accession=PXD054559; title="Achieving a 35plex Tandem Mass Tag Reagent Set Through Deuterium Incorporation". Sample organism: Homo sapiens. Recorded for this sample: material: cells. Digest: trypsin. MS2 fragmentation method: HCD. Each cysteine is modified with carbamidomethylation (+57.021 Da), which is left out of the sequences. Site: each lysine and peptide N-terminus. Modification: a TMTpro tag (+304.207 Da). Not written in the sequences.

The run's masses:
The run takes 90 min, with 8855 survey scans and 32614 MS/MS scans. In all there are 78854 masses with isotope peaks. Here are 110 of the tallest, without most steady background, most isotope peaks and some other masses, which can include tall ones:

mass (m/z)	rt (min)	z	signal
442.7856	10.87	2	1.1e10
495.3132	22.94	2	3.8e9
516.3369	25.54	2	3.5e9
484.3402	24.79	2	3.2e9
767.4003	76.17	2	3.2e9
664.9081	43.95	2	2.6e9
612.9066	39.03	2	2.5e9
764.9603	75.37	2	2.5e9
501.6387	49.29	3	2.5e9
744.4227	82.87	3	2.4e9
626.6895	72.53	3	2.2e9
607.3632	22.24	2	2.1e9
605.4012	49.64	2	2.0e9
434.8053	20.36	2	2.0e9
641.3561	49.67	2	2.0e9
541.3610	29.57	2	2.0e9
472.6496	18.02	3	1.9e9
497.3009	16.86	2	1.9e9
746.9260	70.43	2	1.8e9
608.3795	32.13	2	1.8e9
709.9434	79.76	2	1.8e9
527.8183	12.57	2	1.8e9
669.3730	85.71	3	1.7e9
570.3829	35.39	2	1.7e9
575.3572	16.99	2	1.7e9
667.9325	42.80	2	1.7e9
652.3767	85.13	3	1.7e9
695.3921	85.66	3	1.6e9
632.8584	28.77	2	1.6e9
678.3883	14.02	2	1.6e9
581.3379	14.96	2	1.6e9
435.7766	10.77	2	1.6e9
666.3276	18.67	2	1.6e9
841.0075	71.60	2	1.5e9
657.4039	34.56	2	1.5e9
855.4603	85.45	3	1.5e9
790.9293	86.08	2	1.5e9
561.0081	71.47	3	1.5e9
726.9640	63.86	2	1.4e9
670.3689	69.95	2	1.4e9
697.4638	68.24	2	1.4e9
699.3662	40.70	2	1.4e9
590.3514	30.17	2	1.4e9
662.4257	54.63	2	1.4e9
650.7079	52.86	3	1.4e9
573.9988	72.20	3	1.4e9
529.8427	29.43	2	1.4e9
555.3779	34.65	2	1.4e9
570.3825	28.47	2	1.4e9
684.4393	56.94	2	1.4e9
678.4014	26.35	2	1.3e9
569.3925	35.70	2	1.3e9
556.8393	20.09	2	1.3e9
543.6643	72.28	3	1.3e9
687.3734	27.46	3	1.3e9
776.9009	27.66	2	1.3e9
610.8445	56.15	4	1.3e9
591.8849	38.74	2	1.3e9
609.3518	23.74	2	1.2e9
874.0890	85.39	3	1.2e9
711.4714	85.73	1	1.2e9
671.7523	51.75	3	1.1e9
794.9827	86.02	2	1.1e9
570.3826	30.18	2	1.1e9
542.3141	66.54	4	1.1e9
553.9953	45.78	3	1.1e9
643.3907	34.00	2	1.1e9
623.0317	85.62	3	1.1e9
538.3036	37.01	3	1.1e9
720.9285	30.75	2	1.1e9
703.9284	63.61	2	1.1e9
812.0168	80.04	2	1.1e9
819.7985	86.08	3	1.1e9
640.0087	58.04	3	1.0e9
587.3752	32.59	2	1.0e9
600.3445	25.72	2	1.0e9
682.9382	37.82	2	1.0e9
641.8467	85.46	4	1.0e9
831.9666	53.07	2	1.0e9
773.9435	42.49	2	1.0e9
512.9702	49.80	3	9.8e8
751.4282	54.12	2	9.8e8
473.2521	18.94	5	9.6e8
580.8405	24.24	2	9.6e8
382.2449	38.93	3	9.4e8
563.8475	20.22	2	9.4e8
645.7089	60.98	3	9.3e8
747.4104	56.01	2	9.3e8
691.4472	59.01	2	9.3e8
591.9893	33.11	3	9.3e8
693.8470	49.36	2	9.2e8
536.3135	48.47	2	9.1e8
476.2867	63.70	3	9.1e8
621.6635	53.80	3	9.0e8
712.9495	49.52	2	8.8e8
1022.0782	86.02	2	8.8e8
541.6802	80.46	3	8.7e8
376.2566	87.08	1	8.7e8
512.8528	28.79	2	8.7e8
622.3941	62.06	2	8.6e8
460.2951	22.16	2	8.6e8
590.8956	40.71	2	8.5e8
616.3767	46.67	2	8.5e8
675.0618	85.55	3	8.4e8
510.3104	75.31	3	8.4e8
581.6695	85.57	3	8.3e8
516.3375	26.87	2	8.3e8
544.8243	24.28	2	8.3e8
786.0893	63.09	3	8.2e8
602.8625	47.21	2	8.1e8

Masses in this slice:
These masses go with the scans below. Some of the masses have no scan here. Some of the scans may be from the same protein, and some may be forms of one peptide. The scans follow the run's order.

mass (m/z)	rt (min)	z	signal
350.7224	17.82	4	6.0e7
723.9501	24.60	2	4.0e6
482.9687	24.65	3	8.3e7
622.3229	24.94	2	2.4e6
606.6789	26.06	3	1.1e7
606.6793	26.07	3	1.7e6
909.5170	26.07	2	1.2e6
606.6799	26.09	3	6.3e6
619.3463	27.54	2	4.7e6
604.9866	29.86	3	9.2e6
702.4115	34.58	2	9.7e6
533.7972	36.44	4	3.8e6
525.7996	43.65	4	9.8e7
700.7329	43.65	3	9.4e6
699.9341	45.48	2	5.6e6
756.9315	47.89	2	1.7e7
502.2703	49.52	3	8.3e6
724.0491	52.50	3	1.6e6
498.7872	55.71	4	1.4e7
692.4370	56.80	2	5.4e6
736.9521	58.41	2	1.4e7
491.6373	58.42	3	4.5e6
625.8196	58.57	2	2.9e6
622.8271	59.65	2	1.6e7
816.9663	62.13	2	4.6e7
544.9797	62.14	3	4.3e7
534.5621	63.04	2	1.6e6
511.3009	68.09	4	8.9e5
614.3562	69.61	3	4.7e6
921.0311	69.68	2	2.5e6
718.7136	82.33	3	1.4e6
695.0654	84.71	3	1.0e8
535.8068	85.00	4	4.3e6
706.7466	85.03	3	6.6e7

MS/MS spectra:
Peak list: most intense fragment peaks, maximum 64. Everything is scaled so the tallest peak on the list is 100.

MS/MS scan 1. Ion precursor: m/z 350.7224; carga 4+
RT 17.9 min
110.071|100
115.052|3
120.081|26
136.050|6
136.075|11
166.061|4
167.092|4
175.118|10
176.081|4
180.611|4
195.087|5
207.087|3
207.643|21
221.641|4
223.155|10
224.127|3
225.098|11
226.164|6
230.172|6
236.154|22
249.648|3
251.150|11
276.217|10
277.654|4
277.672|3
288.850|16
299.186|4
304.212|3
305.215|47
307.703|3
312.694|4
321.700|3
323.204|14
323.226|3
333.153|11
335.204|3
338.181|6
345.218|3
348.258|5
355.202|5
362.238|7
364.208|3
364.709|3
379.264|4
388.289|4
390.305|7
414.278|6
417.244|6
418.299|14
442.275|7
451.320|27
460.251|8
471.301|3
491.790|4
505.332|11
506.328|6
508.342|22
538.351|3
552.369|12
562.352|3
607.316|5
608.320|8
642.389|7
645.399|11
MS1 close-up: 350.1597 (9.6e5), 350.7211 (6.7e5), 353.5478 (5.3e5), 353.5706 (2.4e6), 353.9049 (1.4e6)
Match: LSHLHGK 99%
Fragment ions:
m/z 110.071: imm(H)
m/z 226.164: y1++
m/z 299.186: y5+++
m/z 305.215: tag ion
m/z 312.694: b3-H2O++
m/z 321.700: b3++
m/z 323.204: y3++
m/z 338.181: int(SHL)
m/z 390.305: a1
m/z 418.299: b1
m/z 451.320: y1
m/z 491.790: y6++
m/z 505.332: b2
m/z 508.342: y2
m/z 642.389: b3
m/z 645.399: y3

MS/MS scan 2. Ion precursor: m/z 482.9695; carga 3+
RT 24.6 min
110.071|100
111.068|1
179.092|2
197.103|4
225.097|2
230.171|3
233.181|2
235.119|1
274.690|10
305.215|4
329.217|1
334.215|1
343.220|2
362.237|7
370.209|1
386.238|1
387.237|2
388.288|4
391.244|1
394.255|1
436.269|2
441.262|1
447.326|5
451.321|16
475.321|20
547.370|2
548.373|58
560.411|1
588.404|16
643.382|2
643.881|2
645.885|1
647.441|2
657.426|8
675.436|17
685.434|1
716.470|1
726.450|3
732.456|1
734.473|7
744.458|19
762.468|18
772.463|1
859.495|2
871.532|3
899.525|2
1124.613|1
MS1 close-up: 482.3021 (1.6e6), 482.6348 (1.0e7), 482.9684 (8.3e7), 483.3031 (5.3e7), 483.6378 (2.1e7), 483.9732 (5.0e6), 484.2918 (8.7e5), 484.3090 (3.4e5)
Match: GILSSHPK 99%
Fragment ions:
m/z 110.071: imm(H)
m/z 197.103: int(SH-CO)
m/z 225.097: int(SH)
m/z 235.119: int(HP)
m/z 274.690: y2++
m/z 305.215: tag ion
m/z 343.220: y3++
m/z 362.237: b1
m/z 441.262: b6-H2O++
m/z 447.326: a2
m/z 451.321: y1
m/z 475.321: b2
m/z 548.373: y2
m/z 560.411: a3
m/z 588.404: b3
m/z 647.441: a4
m/z 657.426: b4-H2O
m/z 675.436: b4
m/z 685.434: y3
m/z 734.473: a5
m/z 744.458: b5-H2O
m/z 762.468: b5
m/z 772.463: y4
m/z 859.495: y5
m/z 871.532: a6
m/z 899.525: b6

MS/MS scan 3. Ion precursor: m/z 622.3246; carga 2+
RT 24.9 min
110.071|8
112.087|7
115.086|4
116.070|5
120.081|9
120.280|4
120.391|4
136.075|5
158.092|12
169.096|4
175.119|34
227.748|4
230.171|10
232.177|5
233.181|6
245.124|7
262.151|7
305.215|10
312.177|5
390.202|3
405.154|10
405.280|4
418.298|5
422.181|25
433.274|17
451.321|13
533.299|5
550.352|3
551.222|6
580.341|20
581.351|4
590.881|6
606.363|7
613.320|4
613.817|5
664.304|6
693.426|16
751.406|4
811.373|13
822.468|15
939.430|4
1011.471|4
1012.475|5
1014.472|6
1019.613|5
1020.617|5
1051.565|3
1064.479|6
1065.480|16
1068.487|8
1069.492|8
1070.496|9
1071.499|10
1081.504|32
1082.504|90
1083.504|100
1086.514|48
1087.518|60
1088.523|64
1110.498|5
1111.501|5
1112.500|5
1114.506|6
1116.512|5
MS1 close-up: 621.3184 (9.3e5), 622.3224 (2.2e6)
Match: QFLECSR 99%
Fragment ions:
m/z 112.087: imm(R-NH3)
m/z 120.081: imm(F)
m/z 158.092: y1-NH3
m/z 175.119: y1
m/z 245.124: y2-NH3
m/z 262.151: y2
m/z 305.215: tag ion
m/z 390.202: int(FLE)
m/z 405.154: y3-NH3
m/z 405.280: a1
m/z 422.181: y3
m/z 433.274: b1
m/z 551.222: y4
m/z 580.341: b2
m/z 613.320: prec-H2O++
m/z 613.817: prec-NH3++
m/z 664.304: y5
m/z 693.426: b3
m/z 811.373: y6
m/z 822.468: b4

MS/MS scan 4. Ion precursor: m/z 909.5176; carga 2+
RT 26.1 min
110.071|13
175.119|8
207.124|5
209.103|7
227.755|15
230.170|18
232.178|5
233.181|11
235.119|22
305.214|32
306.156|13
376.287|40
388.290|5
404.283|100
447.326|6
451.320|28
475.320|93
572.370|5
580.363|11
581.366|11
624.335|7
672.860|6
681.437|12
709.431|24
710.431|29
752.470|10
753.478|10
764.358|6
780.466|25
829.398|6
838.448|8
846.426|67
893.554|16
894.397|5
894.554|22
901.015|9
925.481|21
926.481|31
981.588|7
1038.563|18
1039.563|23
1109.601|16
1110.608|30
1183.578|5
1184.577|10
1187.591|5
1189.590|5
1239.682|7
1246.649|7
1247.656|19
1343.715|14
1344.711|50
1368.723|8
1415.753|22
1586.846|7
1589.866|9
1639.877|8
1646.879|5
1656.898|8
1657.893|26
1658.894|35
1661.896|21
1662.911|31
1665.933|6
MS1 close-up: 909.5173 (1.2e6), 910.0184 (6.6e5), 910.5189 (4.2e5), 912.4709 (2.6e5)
Match: VAPHALSEEEK 99%
Fragment ions:
m/z 110.071: imm(H)
m/z 305.214: tag ion
m/z 306.156: int(APH)
m/z 376.287: a1
m/z 404.283: b1
m/z 447.326: a2
m/z 451.320: y1
m/z 475.320: b2
m/z 572.370: b3
m/z 580.363: y2
m/z 681.437: a4
m/z 709.431: b4
m/z 752.470: a5
m/z 780.466: b5
m/z 838.448: y4
m/z 893.554: b6
m/z 925.481: y5
m/z 1038.563: y6
m/z 1109.601: y7
m/z 1246.649: y8
m/z 1343.715: y9

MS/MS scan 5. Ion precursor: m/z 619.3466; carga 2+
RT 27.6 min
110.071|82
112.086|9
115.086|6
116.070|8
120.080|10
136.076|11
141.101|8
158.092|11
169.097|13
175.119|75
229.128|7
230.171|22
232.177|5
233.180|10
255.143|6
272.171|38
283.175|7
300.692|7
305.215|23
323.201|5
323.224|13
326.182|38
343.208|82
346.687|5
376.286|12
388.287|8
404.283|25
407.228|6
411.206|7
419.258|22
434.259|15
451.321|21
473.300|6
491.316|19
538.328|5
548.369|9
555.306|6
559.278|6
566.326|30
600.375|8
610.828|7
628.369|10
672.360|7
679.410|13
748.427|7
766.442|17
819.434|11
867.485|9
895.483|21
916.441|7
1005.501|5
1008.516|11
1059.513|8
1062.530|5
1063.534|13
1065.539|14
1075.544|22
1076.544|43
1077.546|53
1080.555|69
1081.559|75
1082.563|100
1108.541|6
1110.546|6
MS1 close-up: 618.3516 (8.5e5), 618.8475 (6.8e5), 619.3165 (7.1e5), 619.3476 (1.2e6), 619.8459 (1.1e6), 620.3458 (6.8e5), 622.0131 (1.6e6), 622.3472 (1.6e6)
Match: NFISEPAR 99%
Fragment ions:
m/z 112.086: imm(R-NH3)
m/z 120.080: imm(F)
m/z 158.092: y1-NH3
m/z 175.119: y1
m/z 229.128: y2-NH3
m/z 305.215: tag ion
m/z 326.182: y3-NH3
m/z 343.208: y3
m/z 419.258: b1
m/z 538.328: a2
m/z 559.278: y5
m/z 566.326: b2
m/z 610.828: prec-NH3++
m/z 672.360: y6
m/z 679.410: b3
m/z 748.427: b4-H2O
m/z 766.442: b4
m/z 819.434: y7
m/z 867.485: a5
m/z 895.483: b5

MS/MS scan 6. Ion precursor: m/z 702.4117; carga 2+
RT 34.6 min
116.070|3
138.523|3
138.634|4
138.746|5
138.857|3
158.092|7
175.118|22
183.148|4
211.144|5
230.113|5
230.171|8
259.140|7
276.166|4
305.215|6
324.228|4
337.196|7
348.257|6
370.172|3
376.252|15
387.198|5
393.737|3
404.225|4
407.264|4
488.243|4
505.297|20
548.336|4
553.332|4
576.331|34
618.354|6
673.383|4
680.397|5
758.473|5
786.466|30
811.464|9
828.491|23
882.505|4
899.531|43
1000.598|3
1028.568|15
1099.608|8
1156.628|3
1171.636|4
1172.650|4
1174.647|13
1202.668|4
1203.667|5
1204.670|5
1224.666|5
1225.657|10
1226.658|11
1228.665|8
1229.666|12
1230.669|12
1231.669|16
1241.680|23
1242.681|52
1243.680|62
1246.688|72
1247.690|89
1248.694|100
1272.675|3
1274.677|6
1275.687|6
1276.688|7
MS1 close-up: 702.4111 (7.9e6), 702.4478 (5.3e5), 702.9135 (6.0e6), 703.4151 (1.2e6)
Match: AEAPLLTQTR 99%
Fragment ions:
m/z 158.092: y1-NH3
m/z 175.118: y1
m/z 259.140: y2-NH3
m/z 276.166: y2
m/z 305.215: tag ion
m/z 324.228: int(PLL)
m/z 348.257: a1
m/z 376.252: b1
m/z 387.198: y3-NH3
m/z 404.225: y3
m/z 488.243: y4-NH3
m/z 505.297: b2
m/z 548.336: a3
m/z 553.332: int(PLLTQ)
m/z 576.331: b3
m/z 618.354: y5
m/z 673.383: b4
m/z 758.473: a5
m/z 786.466: b5
m/z 811.464: y7-NH3
m/z 828.491: y7
m/z 882.505: y8-NH3
m/z 899.531: y8
m/z 1000.598: b7
m/z 1028.568: y9

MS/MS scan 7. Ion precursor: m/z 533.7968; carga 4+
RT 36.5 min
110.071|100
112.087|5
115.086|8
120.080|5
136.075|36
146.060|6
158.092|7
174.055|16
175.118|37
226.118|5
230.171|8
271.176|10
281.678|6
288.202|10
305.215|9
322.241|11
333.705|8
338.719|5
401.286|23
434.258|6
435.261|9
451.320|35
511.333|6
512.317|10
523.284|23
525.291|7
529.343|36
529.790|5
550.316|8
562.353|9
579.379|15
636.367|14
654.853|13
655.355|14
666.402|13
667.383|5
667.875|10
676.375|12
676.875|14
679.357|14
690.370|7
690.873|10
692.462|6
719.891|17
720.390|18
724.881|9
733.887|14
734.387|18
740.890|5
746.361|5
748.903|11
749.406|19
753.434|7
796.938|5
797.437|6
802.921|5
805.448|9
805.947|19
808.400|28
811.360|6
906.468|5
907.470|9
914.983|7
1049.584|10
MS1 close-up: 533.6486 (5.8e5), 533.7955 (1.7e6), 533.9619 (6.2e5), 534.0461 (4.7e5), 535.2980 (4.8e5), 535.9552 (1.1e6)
Match: W[Dioxidation]LYQRPQASHQLLR 90%
Fragment ions:
m/z 110.071: imm(H)
m/z 112.087: imm(R-NH3)
m/z 136.075: imm(Y)
m/z 158.092: y1-NH3
m/z 175.118: y1
m/z 226.118: int(PQ)
m/z 271.176: y2-NH3
m/z 288.202: y2
m/z 305.215: tag ion
m/z 333.705: y5++
m/z 401.286: y3
m/z 511.333: y4-H2O
m/z 512.317: y4-NH3
m/z 523.284: b1
m/z 525.291: y9++
m/z 529.343: y4
m/z 636.367: b2
m/z 654.853: b7++
m/z 655.355: b7++ iso1
m/z 666.402: y5
m/z 690.370: b8++
m/z 690.873: b8++ iso1
m/z 724.881: b9-H2O++
m/z 733.887: b9++
m/z 734.387: b9++ iso1
m/z 748.903: y12++
m/z 749.406: y12++ iso1
m/z 753.434: y6
m/z 796.938: y13-NH3++
m/z 797.437: y13-NH3++ iso1
m/z 805.448: y13++
m/z 1049.584: y9

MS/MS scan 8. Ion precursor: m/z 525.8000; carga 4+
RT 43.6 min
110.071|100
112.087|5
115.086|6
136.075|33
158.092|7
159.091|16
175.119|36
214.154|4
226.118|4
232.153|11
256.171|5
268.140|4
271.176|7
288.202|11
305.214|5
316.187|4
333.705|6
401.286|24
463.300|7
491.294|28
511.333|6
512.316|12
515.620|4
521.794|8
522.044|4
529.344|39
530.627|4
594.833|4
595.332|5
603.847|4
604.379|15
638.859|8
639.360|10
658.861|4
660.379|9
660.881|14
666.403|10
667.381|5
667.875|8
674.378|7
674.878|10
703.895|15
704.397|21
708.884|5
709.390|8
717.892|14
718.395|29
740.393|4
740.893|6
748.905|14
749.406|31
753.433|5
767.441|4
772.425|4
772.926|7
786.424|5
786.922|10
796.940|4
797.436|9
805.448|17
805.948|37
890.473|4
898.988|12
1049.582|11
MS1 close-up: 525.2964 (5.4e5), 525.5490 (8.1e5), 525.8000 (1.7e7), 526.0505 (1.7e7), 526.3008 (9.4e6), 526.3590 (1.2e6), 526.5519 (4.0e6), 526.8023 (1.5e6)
Compared with scan 7, the neutral mass is about 31.99 Da lighter. The peaks in common include that scan's y3, y4, y5, y5++, y6, y9, y12++ and y13++. Moved by the same mass, divided by the ion's charge: scan 7's b1 to 491.294, b2 to 604.379, b7++ to 638.859, b8++ to 674.378, b9++ to 717.892.
Match: WLYQRPQASHQLLR 99%
Fragment ions:
m/z 110.071: imm(H)
m/z 112.087: imm(R-NH3)
m/z 136.075: imm(Y)
m/z 158.092: y1-NH3
m/z 159.091: imm(W)
m/z 175.119: y1
m/z 226.118: int(PQ)
m/z 271.176: y2-NH3
m/z 288.202: y2
m/z 305.214: tag ion
m/z 333.705: y5++
m/z 401.286: y3
m/z 463.300: a1
m/z 491.294: b1
m/z 511.333: y4-H2O
m/z 512.316: y4-NH3
m/z 529.344: y4
m/z 594.833: y10-NH3++
m/z 595.332: y10-NH3++ iso1
m/z 604.379: b2
m/z 638.859: b7++
m/z 639.360: b7++ iso1
m/z 658.861: y11-NH3++
m/z 666.403: y5
m/z 667.381: y11++
m/z 674.378: b8++
m/z 674.878: b8++ iso1
m/z 708.884: b9-H2O++
m/z 709.390: b9-H2O++ iso1
m/z 717.892: b9++
m/z 740.393: y12-NH3++
m/z 740.893: y12-NH3++ iso1
m/z 748.905: y12++
m/z 753.433: y6
m/z 767.441: b3
m/z 786.424: b10++
m/z 796.940: y13-NH3++
m/z 805.448: y13++
m/z 1049.582: y9

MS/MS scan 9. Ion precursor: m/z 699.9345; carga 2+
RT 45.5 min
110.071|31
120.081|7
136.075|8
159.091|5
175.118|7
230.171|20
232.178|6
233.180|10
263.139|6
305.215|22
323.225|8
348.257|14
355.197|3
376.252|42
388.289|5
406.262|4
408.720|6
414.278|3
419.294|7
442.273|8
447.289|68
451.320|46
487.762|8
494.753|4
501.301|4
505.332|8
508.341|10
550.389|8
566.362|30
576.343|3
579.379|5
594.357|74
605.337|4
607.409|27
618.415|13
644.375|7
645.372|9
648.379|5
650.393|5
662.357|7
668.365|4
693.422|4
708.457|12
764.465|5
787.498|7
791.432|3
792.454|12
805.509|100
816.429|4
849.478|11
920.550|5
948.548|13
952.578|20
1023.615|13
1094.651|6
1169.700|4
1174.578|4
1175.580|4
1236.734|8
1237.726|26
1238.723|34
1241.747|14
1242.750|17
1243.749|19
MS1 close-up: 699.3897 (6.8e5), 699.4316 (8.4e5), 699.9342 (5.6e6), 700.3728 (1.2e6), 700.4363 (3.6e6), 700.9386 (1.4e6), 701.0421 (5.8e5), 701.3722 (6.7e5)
Match: AAFPTGVK 99%
Fragment ions:
m/z 120.081: imm(F)
m/z 305.215: tag ion
m/z 348.257: a1
m/z 355.197: int(PTGV)
m/z 376.252: b1
m/z 419.294: a2
m/z 447.289: b2
m/z 451.320: y1
m/z 550.389: y2
m/z 566.362: a3
m/z 576.343: b3-H2O
m/z 594.357: b3
m/z 607.409: y3
m/z 708.457: y4
m/z 764.465: a5
m/z 787.498: y5-H2O
m/z 792.454: b5
m/z 805.509: y5
m/z 849.478: b6
m/z 920.550: a7
m/z 948.548: b7
m/z 952.578: y6
m/z 1023.615: y7
Probable co-eluting peptide: HYGPGWVSM[Oxidation]ANAGK, 3+, precursor 700.37. Ions: y2 508.341, y3 579.379, b2 605.337, b3 662.357, y4 693.422, b5 816.429

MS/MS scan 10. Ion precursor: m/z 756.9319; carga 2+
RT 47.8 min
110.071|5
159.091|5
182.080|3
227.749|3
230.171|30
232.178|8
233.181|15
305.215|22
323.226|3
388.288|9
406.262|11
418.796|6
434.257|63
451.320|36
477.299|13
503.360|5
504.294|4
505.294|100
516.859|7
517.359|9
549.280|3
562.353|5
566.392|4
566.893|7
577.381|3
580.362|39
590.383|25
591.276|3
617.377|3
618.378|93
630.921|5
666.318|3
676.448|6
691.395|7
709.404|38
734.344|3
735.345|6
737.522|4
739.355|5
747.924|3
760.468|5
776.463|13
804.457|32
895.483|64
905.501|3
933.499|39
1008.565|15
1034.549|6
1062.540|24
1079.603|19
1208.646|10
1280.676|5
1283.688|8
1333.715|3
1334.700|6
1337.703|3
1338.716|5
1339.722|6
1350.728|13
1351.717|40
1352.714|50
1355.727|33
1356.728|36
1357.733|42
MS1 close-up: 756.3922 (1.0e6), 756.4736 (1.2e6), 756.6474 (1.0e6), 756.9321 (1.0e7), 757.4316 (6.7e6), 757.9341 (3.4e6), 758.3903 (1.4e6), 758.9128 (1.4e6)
Match: EAIWEEK 99%
Fragment ions:
m/z 159.091: imm(W)
m/z 305.215: tag ion
m/z 406.262: a1
m/z 434.257: b1
m/z 451.320: y1
m/z 477.299: a2
m/z 505.294: b2
m/z 562.353: y2-H2O
m/z 580.362: y2
m/z 590.383: a3
m/z 618.378: b3
m/z 691.395: y3-H2O
m/z 709.404: y3
m/z 747.924: prec-H2O++
m/z 776.463: a4
m/z 804.457: b4
m/z 895.483: y4
m/z 905.501: a5
m/z 933.499: b5
m/z 1008.565: y5
m/z 1034.549: a6
m/z 1062.540: b6
m/z 1079.603: y6

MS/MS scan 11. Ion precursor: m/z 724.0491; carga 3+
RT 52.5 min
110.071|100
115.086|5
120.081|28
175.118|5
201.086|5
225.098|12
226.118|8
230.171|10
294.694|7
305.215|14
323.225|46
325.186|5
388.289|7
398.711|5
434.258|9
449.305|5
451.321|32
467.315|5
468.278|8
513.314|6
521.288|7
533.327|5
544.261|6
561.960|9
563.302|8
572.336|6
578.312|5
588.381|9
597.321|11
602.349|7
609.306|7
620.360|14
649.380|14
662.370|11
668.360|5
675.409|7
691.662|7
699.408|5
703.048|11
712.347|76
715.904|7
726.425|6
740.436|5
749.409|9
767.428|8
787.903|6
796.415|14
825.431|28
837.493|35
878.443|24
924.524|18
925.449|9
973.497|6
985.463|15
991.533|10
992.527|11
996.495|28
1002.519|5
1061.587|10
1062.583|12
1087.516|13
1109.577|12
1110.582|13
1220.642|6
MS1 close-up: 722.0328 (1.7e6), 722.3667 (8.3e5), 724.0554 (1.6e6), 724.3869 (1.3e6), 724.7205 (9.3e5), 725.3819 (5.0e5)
Match: EEVSEILDEM[Oxidation]SHK 90%
Fragment ions:
m/z 110.071: imm(H)
m/z 294.694: y2++
m/z 305.215: tag ion
m/z 434.258: b1
m/z 451.321: y1
m/z 563.302: b2
m/z 588.381: y2
m/z 662.370: b3
m/z 675.409: y3
m/z 749.409: b4
m/z 878.443: b5
m/z 991.533: b6
m/z 1002.519: y6-CH4SO

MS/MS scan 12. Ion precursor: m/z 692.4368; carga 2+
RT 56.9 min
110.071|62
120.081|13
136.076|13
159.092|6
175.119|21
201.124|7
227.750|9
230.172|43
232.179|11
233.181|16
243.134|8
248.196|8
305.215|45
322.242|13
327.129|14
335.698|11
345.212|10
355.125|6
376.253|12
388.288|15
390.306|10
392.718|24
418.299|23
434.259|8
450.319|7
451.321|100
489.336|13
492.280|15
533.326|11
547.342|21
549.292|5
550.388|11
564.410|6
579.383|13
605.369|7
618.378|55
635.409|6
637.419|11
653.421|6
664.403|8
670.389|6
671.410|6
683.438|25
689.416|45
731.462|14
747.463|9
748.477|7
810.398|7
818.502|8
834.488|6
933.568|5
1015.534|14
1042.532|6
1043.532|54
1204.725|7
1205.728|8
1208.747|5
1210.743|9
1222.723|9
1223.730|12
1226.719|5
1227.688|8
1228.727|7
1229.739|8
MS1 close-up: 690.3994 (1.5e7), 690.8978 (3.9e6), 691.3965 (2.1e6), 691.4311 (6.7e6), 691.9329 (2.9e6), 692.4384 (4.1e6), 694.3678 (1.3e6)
Match: LTDLSVK 70%; alternatively LVSETVK 20%
Fragment ions, taking the likeliest candidate:
m/z 305.215: tag ion
m/z 390.306: a1
m/z 418.299: b1
m/z 451.321: y1
m/z 550.388: y2
m/z 637.419: y3
m/z 683.438: prec-H2O++
m/z 747.463: b4
m/z 834.488: b5
m/z 933.568: b6

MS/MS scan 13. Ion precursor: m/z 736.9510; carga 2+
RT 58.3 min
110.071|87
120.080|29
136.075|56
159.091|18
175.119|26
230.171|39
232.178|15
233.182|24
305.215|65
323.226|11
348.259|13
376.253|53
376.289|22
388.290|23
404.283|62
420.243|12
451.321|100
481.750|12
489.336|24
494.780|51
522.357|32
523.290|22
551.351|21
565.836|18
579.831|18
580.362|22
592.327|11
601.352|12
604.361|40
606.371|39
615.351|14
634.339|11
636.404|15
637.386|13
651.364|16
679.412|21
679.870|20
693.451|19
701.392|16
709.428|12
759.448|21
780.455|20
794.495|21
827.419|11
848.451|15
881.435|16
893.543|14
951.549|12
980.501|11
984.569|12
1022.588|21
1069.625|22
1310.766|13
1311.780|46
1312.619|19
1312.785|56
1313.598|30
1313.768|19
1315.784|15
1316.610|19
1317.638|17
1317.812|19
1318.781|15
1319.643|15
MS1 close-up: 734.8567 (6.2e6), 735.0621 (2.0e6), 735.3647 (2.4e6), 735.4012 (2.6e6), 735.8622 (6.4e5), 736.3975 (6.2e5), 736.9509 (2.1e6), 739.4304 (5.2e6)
Match: AIFTVDAK 98%
Fragment ions:
m/z 120.080: imm(F)
m/z 305.215: tag ion
m/z 348.259: a1
m/z 376.253: b1
m/z 451.321: y1
m/z 489.336: b2
m/z 522.357: y2
m/z 636.404: b3
m/z 637.386: y3
m/z 951.549: b6
m/z 984.569: y6
m/z 1022.588: b7

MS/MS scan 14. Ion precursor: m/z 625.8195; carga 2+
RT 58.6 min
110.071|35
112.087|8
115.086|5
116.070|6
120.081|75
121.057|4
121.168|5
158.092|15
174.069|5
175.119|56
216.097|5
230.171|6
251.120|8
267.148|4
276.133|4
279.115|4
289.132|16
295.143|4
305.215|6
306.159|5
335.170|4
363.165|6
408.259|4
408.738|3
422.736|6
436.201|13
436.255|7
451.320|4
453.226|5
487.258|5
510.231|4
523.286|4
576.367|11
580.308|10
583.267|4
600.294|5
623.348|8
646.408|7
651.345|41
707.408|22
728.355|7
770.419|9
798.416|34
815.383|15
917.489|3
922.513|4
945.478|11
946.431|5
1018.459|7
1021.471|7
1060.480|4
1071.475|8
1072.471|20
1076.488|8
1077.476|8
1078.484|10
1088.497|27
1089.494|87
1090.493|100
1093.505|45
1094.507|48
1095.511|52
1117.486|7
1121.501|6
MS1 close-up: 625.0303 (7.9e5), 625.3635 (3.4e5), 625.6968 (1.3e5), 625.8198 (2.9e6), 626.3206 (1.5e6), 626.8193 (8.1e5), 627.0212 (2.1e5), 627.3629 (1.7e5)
Match: MSGAFFMR 99%
Fragment ions:
m/z 112.087: imm(R-NH3)
m/z 120.081: imm(F)
m/z 158.092: y1-NH3
m/z 175.119: y1
m/z 216.097: int(SGA)
m/z 276.133: int(GAF)
m/z 289.132: y2-NH3
m/z 305.215: tag ion
m/z 306.159: y2
m/z 363.165: int(SGAF)
m/z 408.259: a1
m/z 436.201: y3-NH3
m/z 436.255: b1
m/z 453.226: y3
m/z 523.286: b2
m/z 580.308: b3
m/z 583.267: y4-NH3
m/z 600.294: y4
m/z 623.348: a4
m/z 651.345: b4
m/z 728.355: y6
m/z 770.419: a5
m/z 798.416: b5
m/z 815.383: y7
m/z 917.489: a6
m/z 945.478: b6

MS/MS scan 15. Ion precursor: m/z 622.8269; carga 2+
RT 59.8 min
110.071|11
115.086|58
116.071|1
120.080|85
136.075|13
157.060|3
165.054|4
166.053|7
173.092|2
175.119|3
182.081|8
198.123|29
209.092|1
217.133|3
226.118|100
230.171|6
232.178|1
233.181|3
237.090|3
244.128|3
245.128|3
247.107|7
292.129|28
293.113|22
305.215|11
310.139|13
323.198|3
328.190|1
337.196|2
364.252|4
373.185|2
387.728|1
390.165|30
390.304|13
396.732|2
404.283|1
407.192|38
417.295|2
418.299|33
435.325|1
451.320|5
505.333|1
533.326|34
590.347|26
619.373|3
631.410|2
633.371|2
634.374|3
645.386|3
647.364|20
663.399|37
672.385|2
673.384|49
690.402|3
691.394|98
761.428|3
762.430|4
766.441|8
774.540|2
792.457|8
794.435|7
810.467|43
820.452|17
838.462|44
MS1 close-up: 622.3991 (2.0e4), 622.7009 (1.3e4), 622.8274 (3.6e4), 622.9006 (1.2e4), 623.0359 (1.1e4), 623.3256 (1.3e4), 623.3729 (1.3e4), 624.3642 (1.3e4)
Match: IDGTFPQY 99%
Fragment ions:
m/z 120.080: imm(F)
m/z 136.075: imm(Y)
m/z 182.081: y1
m/z 198.123: int(PQ-CO)
m/z 217.133: int(FP-CO)
m/z 226.118: int(PQ)
m/z 245.128: int(FP)
m/z 292.129: y2-H2O
m/z 293.113: y2-NH3
m/z 305.215: tag ion
m/z 310.139: y2
m/z 373.185: int(FPQ)
m/z 390.165: y3-NH3
m/z 390.304: a1
m/z 407.192: y3
m/z 418.299: b1
m/z 505.333: a2
m/z 533.326: b2
m/z 590.347: b3
m/z 663.399: a4
m/z 673.384: b4-H2O
m/z 691.394: b4
m/z 810.467: a5
m/z 820.452: b5-H2O
m/z 838.462: b5

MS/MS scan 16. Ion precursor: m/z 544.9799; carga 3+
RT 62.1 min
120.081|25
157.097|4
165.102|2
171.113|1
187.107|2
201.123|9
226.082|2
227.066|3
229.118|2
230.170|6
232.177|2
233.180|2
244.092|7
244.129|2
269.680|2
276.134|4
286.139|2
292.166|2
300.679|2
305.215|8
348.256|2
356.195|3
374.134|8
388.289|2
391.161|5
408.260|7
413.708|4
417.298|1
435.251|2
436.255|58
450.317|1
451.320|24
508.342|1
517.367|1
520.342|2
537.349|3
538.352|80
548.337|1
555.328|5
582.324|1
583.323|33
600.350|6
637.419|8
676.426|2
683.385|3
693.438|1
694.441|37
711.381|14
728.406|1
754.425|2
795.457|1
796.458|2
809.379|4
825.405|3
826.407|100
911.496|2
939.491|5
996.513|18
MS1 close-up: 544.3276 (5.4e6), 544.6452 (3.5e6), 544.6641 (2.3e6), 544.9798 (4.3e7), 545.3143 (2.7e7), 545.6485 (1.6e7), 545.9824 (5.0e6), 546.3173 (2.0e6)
Match: MFQDIGVSK 99%
Fragment ions:
m/z 120.081: imm(F)
m/z 157.097: int(GV)
m/z 171.113: int(IG)
m/z 187.107: int(VS)
m/z 201.123: int(DI-CO)
m/z 229.118: int(DI)
m/z 244.092: int(QD)
m/z 244.129: int(GVS)
m/z 269.680: y2++
m/z 276.134: int(FQ)
m/z 286.139: int(DIG)
m/z 305.215: tag ion
m/z 391.161: int(FQD)
m/z 408.260: a1
m/z 436.255: b1
m/z 451.320: y1
m/z 520.342: y2-H2O
m/z 538.352: y2
m/z 555.328: a2
m/z 583.323: b2
m/z 637.419: y3
m/z 676.426: y4-H2O
m/z 683.385: a3
m/z 694.441: y4
m/z 711.381: b3
m/z 809.379: b4-NH3
m/z 826.407: b4
m/z 911.496: a5
m/z 939.491: b5
m/z 996.513: b6

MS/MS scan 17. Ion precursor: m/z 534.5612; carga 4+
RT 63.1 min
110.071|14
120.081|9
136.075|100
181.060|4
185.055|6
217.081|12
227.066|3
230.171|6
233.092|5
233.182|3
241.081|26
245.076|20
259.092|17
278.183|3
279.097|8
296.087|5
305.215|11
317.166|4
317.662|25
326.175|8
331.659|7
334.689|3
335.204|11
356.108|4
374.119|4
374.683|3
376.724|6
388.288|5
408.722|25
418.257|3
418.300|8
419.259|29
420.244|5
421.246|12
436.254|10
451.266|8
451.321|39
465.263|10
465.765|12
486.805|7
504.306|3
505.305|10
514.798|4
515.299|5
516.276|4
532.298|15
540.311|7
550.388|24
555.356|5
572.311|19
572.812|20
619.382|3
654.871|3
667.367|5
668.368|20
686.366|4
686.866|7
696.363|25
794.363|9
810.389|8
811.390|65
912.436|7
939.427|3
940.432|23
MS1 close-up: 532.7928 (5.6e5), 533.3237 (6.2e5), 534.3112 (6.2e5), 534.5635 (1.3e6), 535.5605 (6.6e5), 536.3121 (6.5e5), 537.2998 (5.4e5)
Match: LHNM[Oxidation]IVDLDNVVK as its M+1 isotope 99%
Fragment ions:
m/z 110.071: imm(H)
m/z 278.183: b2++
m/z 305.215: tag ion
m/z 335.204: b3++
m/z 408.722: b4++
m/z 418.300: b1
m/z 451.321: y1
m/z 465.263: b5++
m/z 465.765: b5++ iso1
m/z 514.798: b6++
m/z 515.299: b6++ iso1
m/z 550.388: y2
m/z 555.356: b2
m/z 572.311: b7++
m/z 572.812: b7++ iso1
m/z 686.366: b9++
m/z 686.866: b9++ iso1

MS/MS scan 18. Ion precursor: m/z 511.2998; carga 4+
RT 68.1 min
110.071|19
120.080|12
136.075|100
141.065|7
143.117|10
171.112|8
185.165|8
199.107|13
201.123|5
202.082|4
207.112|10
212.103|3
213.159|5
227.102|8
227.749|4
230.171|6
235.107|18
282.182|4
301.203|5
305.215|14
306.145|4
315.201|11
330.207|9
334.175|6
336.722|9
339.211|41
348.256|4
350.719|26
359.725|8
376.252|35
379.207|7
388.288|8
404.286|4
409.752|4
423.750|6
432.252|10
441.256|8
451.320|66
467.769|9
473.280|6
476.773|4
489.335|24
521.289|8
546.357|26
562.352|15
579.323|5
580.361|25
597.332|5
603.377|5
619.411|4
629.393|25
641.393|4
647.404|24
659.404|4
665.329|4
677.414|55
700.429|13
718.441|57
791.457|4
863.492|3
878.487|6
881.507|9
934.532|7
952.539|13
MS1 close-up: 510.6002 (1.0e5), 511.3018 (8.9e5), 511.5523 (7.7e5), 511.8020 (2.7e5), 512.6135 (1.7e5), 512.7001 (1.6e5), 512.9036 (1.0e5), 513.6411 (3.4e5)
Match: AIGTAYAVLSNPEK 99%
Fragment ions:
m/z 136.075: imm(Y)
m/z 143.117: int(IG-CO)
m/z 171.112: int(IG)
m/z 185.165: int(VL-CO)
m/z 199.107: int(PE-CO)
m/z 201.123: int(LS)
m/z 202.082: int(SN)
m/z 207.112: int(AY-CO)
m/z 212.103: int(NP)
m/z 213.159: int(VL)
m/z 227.102: int(PE)
m/z 235.107: int(AY)
m/z 305.215: tag ion
m/z 306.145: int(AYA)
m/z 330.207: y3-H2O++
m/z 334.175: int(YAV)
m/z 339.211: y3++
m/z 348.256: a1
m/z 376.252: b1
m/z 451.320: y1
m/z 489.335: b2
m/z 546.357: b3
m/z 562.352: y2-H2O
m/z 580.361: y2
m/z 619.411: a4
m/z 629.393: b4-H2O
m/z 647.404: b4
m/z 659.404: y3-H2O
m/z 677.414: y3
m/z 700.429: b5-H2O
m/z 718.441: b5
m/z 791.457: y4
m/z 863.492: b6-H2O
m/z 878.487: y5
m/z 881.507: b6
m/z 934.532: b7-H2O
m/z 952.539: b7

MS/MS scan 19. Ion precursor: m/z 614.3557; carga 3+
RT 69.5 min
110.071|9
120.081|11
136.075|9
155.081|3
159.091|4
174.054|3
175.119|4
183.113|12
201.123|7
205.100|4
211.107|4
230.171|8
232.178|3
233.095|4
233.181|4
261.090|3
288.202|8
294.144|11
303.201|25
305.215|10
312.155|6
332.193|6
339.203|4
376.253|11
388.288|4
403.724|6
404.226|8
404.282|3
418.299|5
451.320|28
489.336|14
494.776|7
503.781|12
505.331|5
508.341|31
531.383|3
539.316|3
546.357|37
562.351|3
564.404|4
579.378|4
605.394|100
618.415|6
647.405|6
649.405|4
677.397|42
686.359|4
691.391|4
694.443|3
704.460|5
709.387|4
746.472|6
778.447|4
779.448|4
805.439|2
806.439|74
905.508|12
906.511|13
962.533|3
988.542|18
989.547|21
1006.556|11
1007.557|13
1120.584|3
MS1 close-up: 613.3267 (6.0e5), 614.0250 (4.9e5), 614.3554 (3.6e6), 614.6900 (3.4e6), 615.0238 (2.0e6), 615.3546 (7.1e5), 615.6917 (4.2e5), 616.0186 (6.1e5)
Match: ALGMEVTMVPGK 99%
Fragment ions:
m/z 155.081: int(PG)
m/z 183.113: int(VT-H2O)
m/z 201.123: int(VT)
m/z 205.100: int(TM-CO)
m/z 233.095: int(TM)
m/z 261.090: int(ME)
m/z 303.201: y3++
m/z 305.215: tag ion
m/z 376.253: b1
m/z 451.320: y1
m/z 489.336: b2
m/z 508.341: y2
m/z 546.357: b3
m/z 605.394: y3
m/z 649.405: a4
m/z 677.397: b4
m/z 704.460: y4
m/z 778.447: a5
m/z 806.439: b5
m/z 905.508: b6
m/z 906.511: b6 iso1
m/z 988.542: b7-H2O
m/z 989.547: b7-H2O iso1
m/z 1006.556: b7
m/z 1007.557: b7 iso1

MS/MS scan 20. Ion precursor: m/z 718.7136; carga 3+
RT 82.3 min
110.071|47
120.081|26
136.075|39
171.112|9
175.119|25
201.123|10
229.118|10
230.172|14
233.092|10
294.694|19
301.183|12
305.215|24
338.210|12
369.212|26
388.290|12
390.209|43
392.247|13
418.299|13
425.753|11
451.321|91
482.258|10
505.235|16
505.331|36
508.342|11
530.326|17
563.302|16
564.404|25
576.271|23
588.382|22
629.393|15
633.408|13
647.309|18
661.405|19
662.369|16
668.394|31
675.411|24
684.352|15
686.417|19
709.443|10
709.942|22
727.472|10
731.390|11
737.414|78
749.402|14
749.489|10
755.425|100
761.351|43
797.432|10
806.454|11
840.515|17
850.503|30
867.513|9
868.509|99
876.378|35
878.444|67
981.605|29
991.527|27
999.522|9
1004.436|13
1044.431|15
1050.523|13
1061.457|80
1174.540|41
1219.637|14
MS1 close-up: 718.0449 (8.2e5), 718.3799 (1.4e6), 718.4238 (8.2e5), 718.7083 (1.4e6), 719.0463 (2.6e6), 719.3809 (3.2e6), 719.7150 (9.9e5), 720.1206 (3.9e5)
Compared with scan 11, the neutral mass is about 16.01 Da lighter. Shared peaks include that scan's b3, b4, b5, b6, y1, y2, y2++ and y3.
Match: EEVSEILDEMSHK 99%
Fragment ions:
m/z 110.071: imm(H)
m/z 294.694: y2++
m/z 305.215: tag ion
m/z 338.210: y3++
m/z 451.321: y1
m/z 563.302: b2
m/z 588.382: y2
m/z 662.369: b3
m/z 675.411: y3
m/z 731.390: b4-H2O
m/z 749.402: b4
m/z 806.454: y4
m/z 878.444: b5
m/z 991.527: b6
m/z 1050.523: y6
m/z 1219.637: b8
Probable co-eluting peptide: SIYSLILGQDNAADQSR, 3+, precursor 719.05. Ions: y1 175.119, y3 390.209, y4 505.235, b2 505.331, y5 576.271, y6 647.309, b3 668.394, b4 755.425, y7 761.351, b5 868.509, y8 876.378, y9 1004.436, y10 1061.457, y11 1174.540

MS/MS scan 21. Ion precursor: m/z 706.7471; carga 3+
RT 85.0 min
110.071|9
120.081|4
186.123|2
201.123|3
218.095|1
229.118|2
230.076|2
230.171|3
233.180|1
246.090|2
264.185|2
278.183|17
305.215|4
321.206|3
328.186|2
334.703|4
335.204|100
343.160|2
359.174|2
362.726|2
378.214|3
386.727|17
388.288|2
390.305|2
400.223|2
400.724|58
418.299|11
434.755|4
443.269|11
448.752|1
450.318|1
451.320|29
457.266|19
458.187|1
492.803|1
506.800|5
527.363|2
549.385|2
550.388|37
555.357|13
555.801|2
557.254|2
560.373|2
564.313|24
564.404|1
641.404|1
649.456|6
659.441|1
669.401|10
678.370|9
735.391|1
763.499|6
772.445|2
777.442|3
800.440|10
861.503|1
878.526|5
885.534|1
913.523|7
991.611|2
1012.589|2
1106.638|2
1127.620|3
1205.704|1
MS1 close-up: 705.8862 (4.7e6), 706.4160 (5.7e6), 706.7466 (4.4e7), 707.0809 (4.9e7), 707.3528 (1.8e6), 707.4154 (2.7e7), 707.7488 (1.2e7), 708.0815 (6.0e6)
Match: LHNMIVDLDNVVK 99%
Fragment ions:
m/z 110.071: imm(H)
m/z 201.123: int(DL-CO)
m/z 218.095: int(NM-CO)
m/z 229.118: int(DL)
m/z 230.076: int(DN)
m/z 246.090: int(NM)
m/z 278.183: b2++
m/z 305.215: tag ion
m/z 328.186: int(IVD)
m/z 335.204: b3++
m/z 343.160: int(LDN)
m/z 359.174: int(NMI)
m/z 390.305: a1
m/z 400.724: b4++
m/z 418.299: b1
m/z 448.752: b5-NH3++
m/z 451.320: y1
m/z 457.266: b5++
m/z 458.187: int(DLDN)
m/z 506.800: b6++
m/z 527.363: a2
m/z 550.388: y2
m/z 555.357: b2
m/z 555.801: b7-NH3++
m/z 564.313: b7++
m/z 641.404: a3
m/z 649.456: y3
m/z 669.401: b3
m/z 678.370: b9++
m/z 735.391: b10++
m/z 763.499: y4
m/z 772.445: a4
m/z 800.440: b4
m/z 861.503: y5-NH3
m/z 878.526: y5
m/z 885.534: a5
m/z 913.523: b5
m/z 991.611: y6
m/z 1012.589: b6
m/z 1106.638: y7
m/z 1127.620: b7
m/z 1205.704: y8

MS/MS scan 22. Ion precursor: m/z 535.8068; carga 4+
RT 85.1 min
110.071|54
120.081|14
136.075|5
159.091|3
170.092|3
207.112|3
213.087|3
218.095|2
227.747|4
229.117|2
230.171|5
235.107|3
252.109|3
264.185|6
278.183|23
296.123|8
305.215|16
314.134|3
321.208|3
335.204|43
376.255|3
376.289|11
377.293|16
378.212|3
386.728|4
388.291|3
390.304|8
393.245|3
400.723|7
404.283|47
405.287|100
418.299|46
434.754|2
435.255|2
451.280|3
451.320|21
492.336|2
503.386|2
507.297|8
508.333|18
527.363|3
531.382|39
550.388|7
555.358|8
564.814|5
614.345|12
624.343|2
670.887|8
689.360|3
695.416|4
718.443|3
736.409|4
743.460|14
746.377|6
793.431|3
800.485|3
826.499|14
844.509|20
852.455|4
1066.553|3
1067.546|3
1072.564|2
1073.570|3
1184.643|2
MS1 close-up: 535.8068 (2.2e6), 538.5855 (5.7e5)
Compared with scan 21, this peptide measures about 21.98 Da heavier. Shared peaks include scan 21's b1, b2, b2++, b3++, b4++, y1 and y2. Moved by the same mass, divided by the ion's charge: that scan's b9++ to 689.360, b10++ to 746.377.
Match: LHNMIVDLDNVVK, carrying a sodium ion in place of a proton (+21.982 Da) at an undetermined site 90%
Fragment ions:
m/z 110.071: imm(H)
m/z 278.183: b2++
m/z 305.215: tag ion
m/z 335.204: b3++
m/z 390.304: a1
m/z 400.723: b4++
m/z 418.299: b1
m/z 451.320: y1
m/z 507.297: y6++
m/z 527.363: a2
m/z 550.388: y2
m/z 555.358: b2
m/z 564.814: y7++
m/z 614.345: y8++
m/z 670.887: y9++
m/z 689.360: b9++
m/z 736.409: y10++
m/z 746.377: b10++
m/z 793.431: y11++

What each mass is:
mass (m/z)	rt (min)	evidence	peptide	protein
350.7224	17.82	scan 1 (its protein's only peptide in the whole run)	LSHLHGK	WDR43 (rests on one peptide)
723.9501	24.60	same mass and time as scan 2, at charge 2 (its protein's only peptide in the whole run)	GILSSHPK	OCIAD1 (rests on one peptide)
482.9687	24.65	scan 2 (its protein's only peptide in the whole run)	GILSSHPK	OCIAD1 (rests on one peptide)
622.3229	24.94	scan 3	QFLECSR	IPO11
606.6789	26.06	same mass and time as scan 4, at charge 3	VAPHALSEEEK	IPO11
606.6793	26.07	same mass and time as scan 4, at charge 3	VAPHALSEEEK	IPO11
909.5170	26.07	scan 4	VAPHALSEEEK	IPO11
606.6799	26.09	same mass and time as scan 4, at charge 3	VAPHALSEEEK	IPO11
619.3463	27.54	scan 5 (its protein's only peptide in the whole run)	NFISEPAR	FCHSD2 (rests on one peptide)
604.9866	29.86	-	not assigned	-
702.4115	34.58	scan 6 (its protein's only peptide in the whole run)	AEAPLLTQTR	SCNM1 (rests on one peptide)
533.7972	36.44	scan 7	W[Dioxidation]LYQRPQASHQLLR	UROD
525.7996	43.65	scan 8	WLYQRPQASHQLLR	UROD
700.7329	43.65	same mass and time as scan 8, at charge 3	WLYQRPQASHQLLR	UROD
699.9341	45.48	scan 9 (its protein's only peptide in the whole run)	AAFPTGVK	TUBGCP6 (rests on one peptide)
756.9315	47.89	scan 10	EAIWEEK	MOCS3
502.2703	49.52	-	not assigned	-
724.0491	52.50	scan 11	EEVSEILDEM[Oxidation]SHK	GNPAT
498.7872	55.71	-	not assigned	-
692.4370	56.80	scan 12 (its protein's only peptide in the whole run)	LTDLSVK (uncertain)	FYN, if the peptide is right (rests on one peptide)
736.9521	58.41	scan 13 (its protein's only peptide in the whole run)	AIFTVDAK	PASK (rests on one peptide)
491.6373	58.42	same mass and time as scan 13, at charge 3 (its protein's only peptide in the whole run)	AIFTVDAK	PASK (rests on one peptide)
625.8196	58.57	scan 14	MSGAFFMR	GNPAT
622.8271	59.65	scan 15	IDGTFPQY	MOCS3
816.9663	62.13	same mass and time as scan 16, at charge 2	MFQDIGVSK	CUL1
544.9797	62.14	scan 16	MFQDIGVSK	CUL1
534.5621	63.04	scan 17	LHNM[Oxidation]IVDLDNVVK as its M+1 isotope	IMMT
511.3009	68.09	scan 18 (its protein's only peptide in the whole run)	AIGTAYAVLSNPEK	DNAJB12 (rests on one peptide)
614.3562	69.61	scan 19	ALGMEVTMVPGK	UROD
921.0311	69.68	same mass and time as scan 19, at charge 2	ALGMEVTMVPGK	UROD
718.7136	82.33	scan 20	EEVSEILDEMSHK	GNPAT
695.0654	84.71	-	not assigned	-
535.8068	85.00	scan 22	LHNMIVDLDNVVK with a sodium ion in place of a proton (+21.982 Da) (unlocalised)	IMMT
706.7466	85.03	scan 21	LHNMIVDLDNVVK	IMMT

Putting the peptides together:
- Scans 3 and 4: 2 peptides of Importin-11 (IPO11, Q9UI26). These scans cover residues 77-87 and 248-254 of its 975 residues.
- Scans 7, 8 and 19: 2 peptides of Uroporphyrinogen decarboxylase (UROD, P06132). These scans cover residues 93-104 and 180-193 of its 367 residues.
- Scans 10 and 15: 2 peptides of Adenylyltransferase and sulfurtransferase MOCS3 (MOCS3, O95396). These scans cover residues 391-397 and 453-460 of its 460 residues.
- Scans 11, 14 and 20: 2 peptides of Dihydroxyacetone phosphate acyltransferase (GNPAT, O15228). These scans cover residues 101-113 and 203-210 of its 680 residues.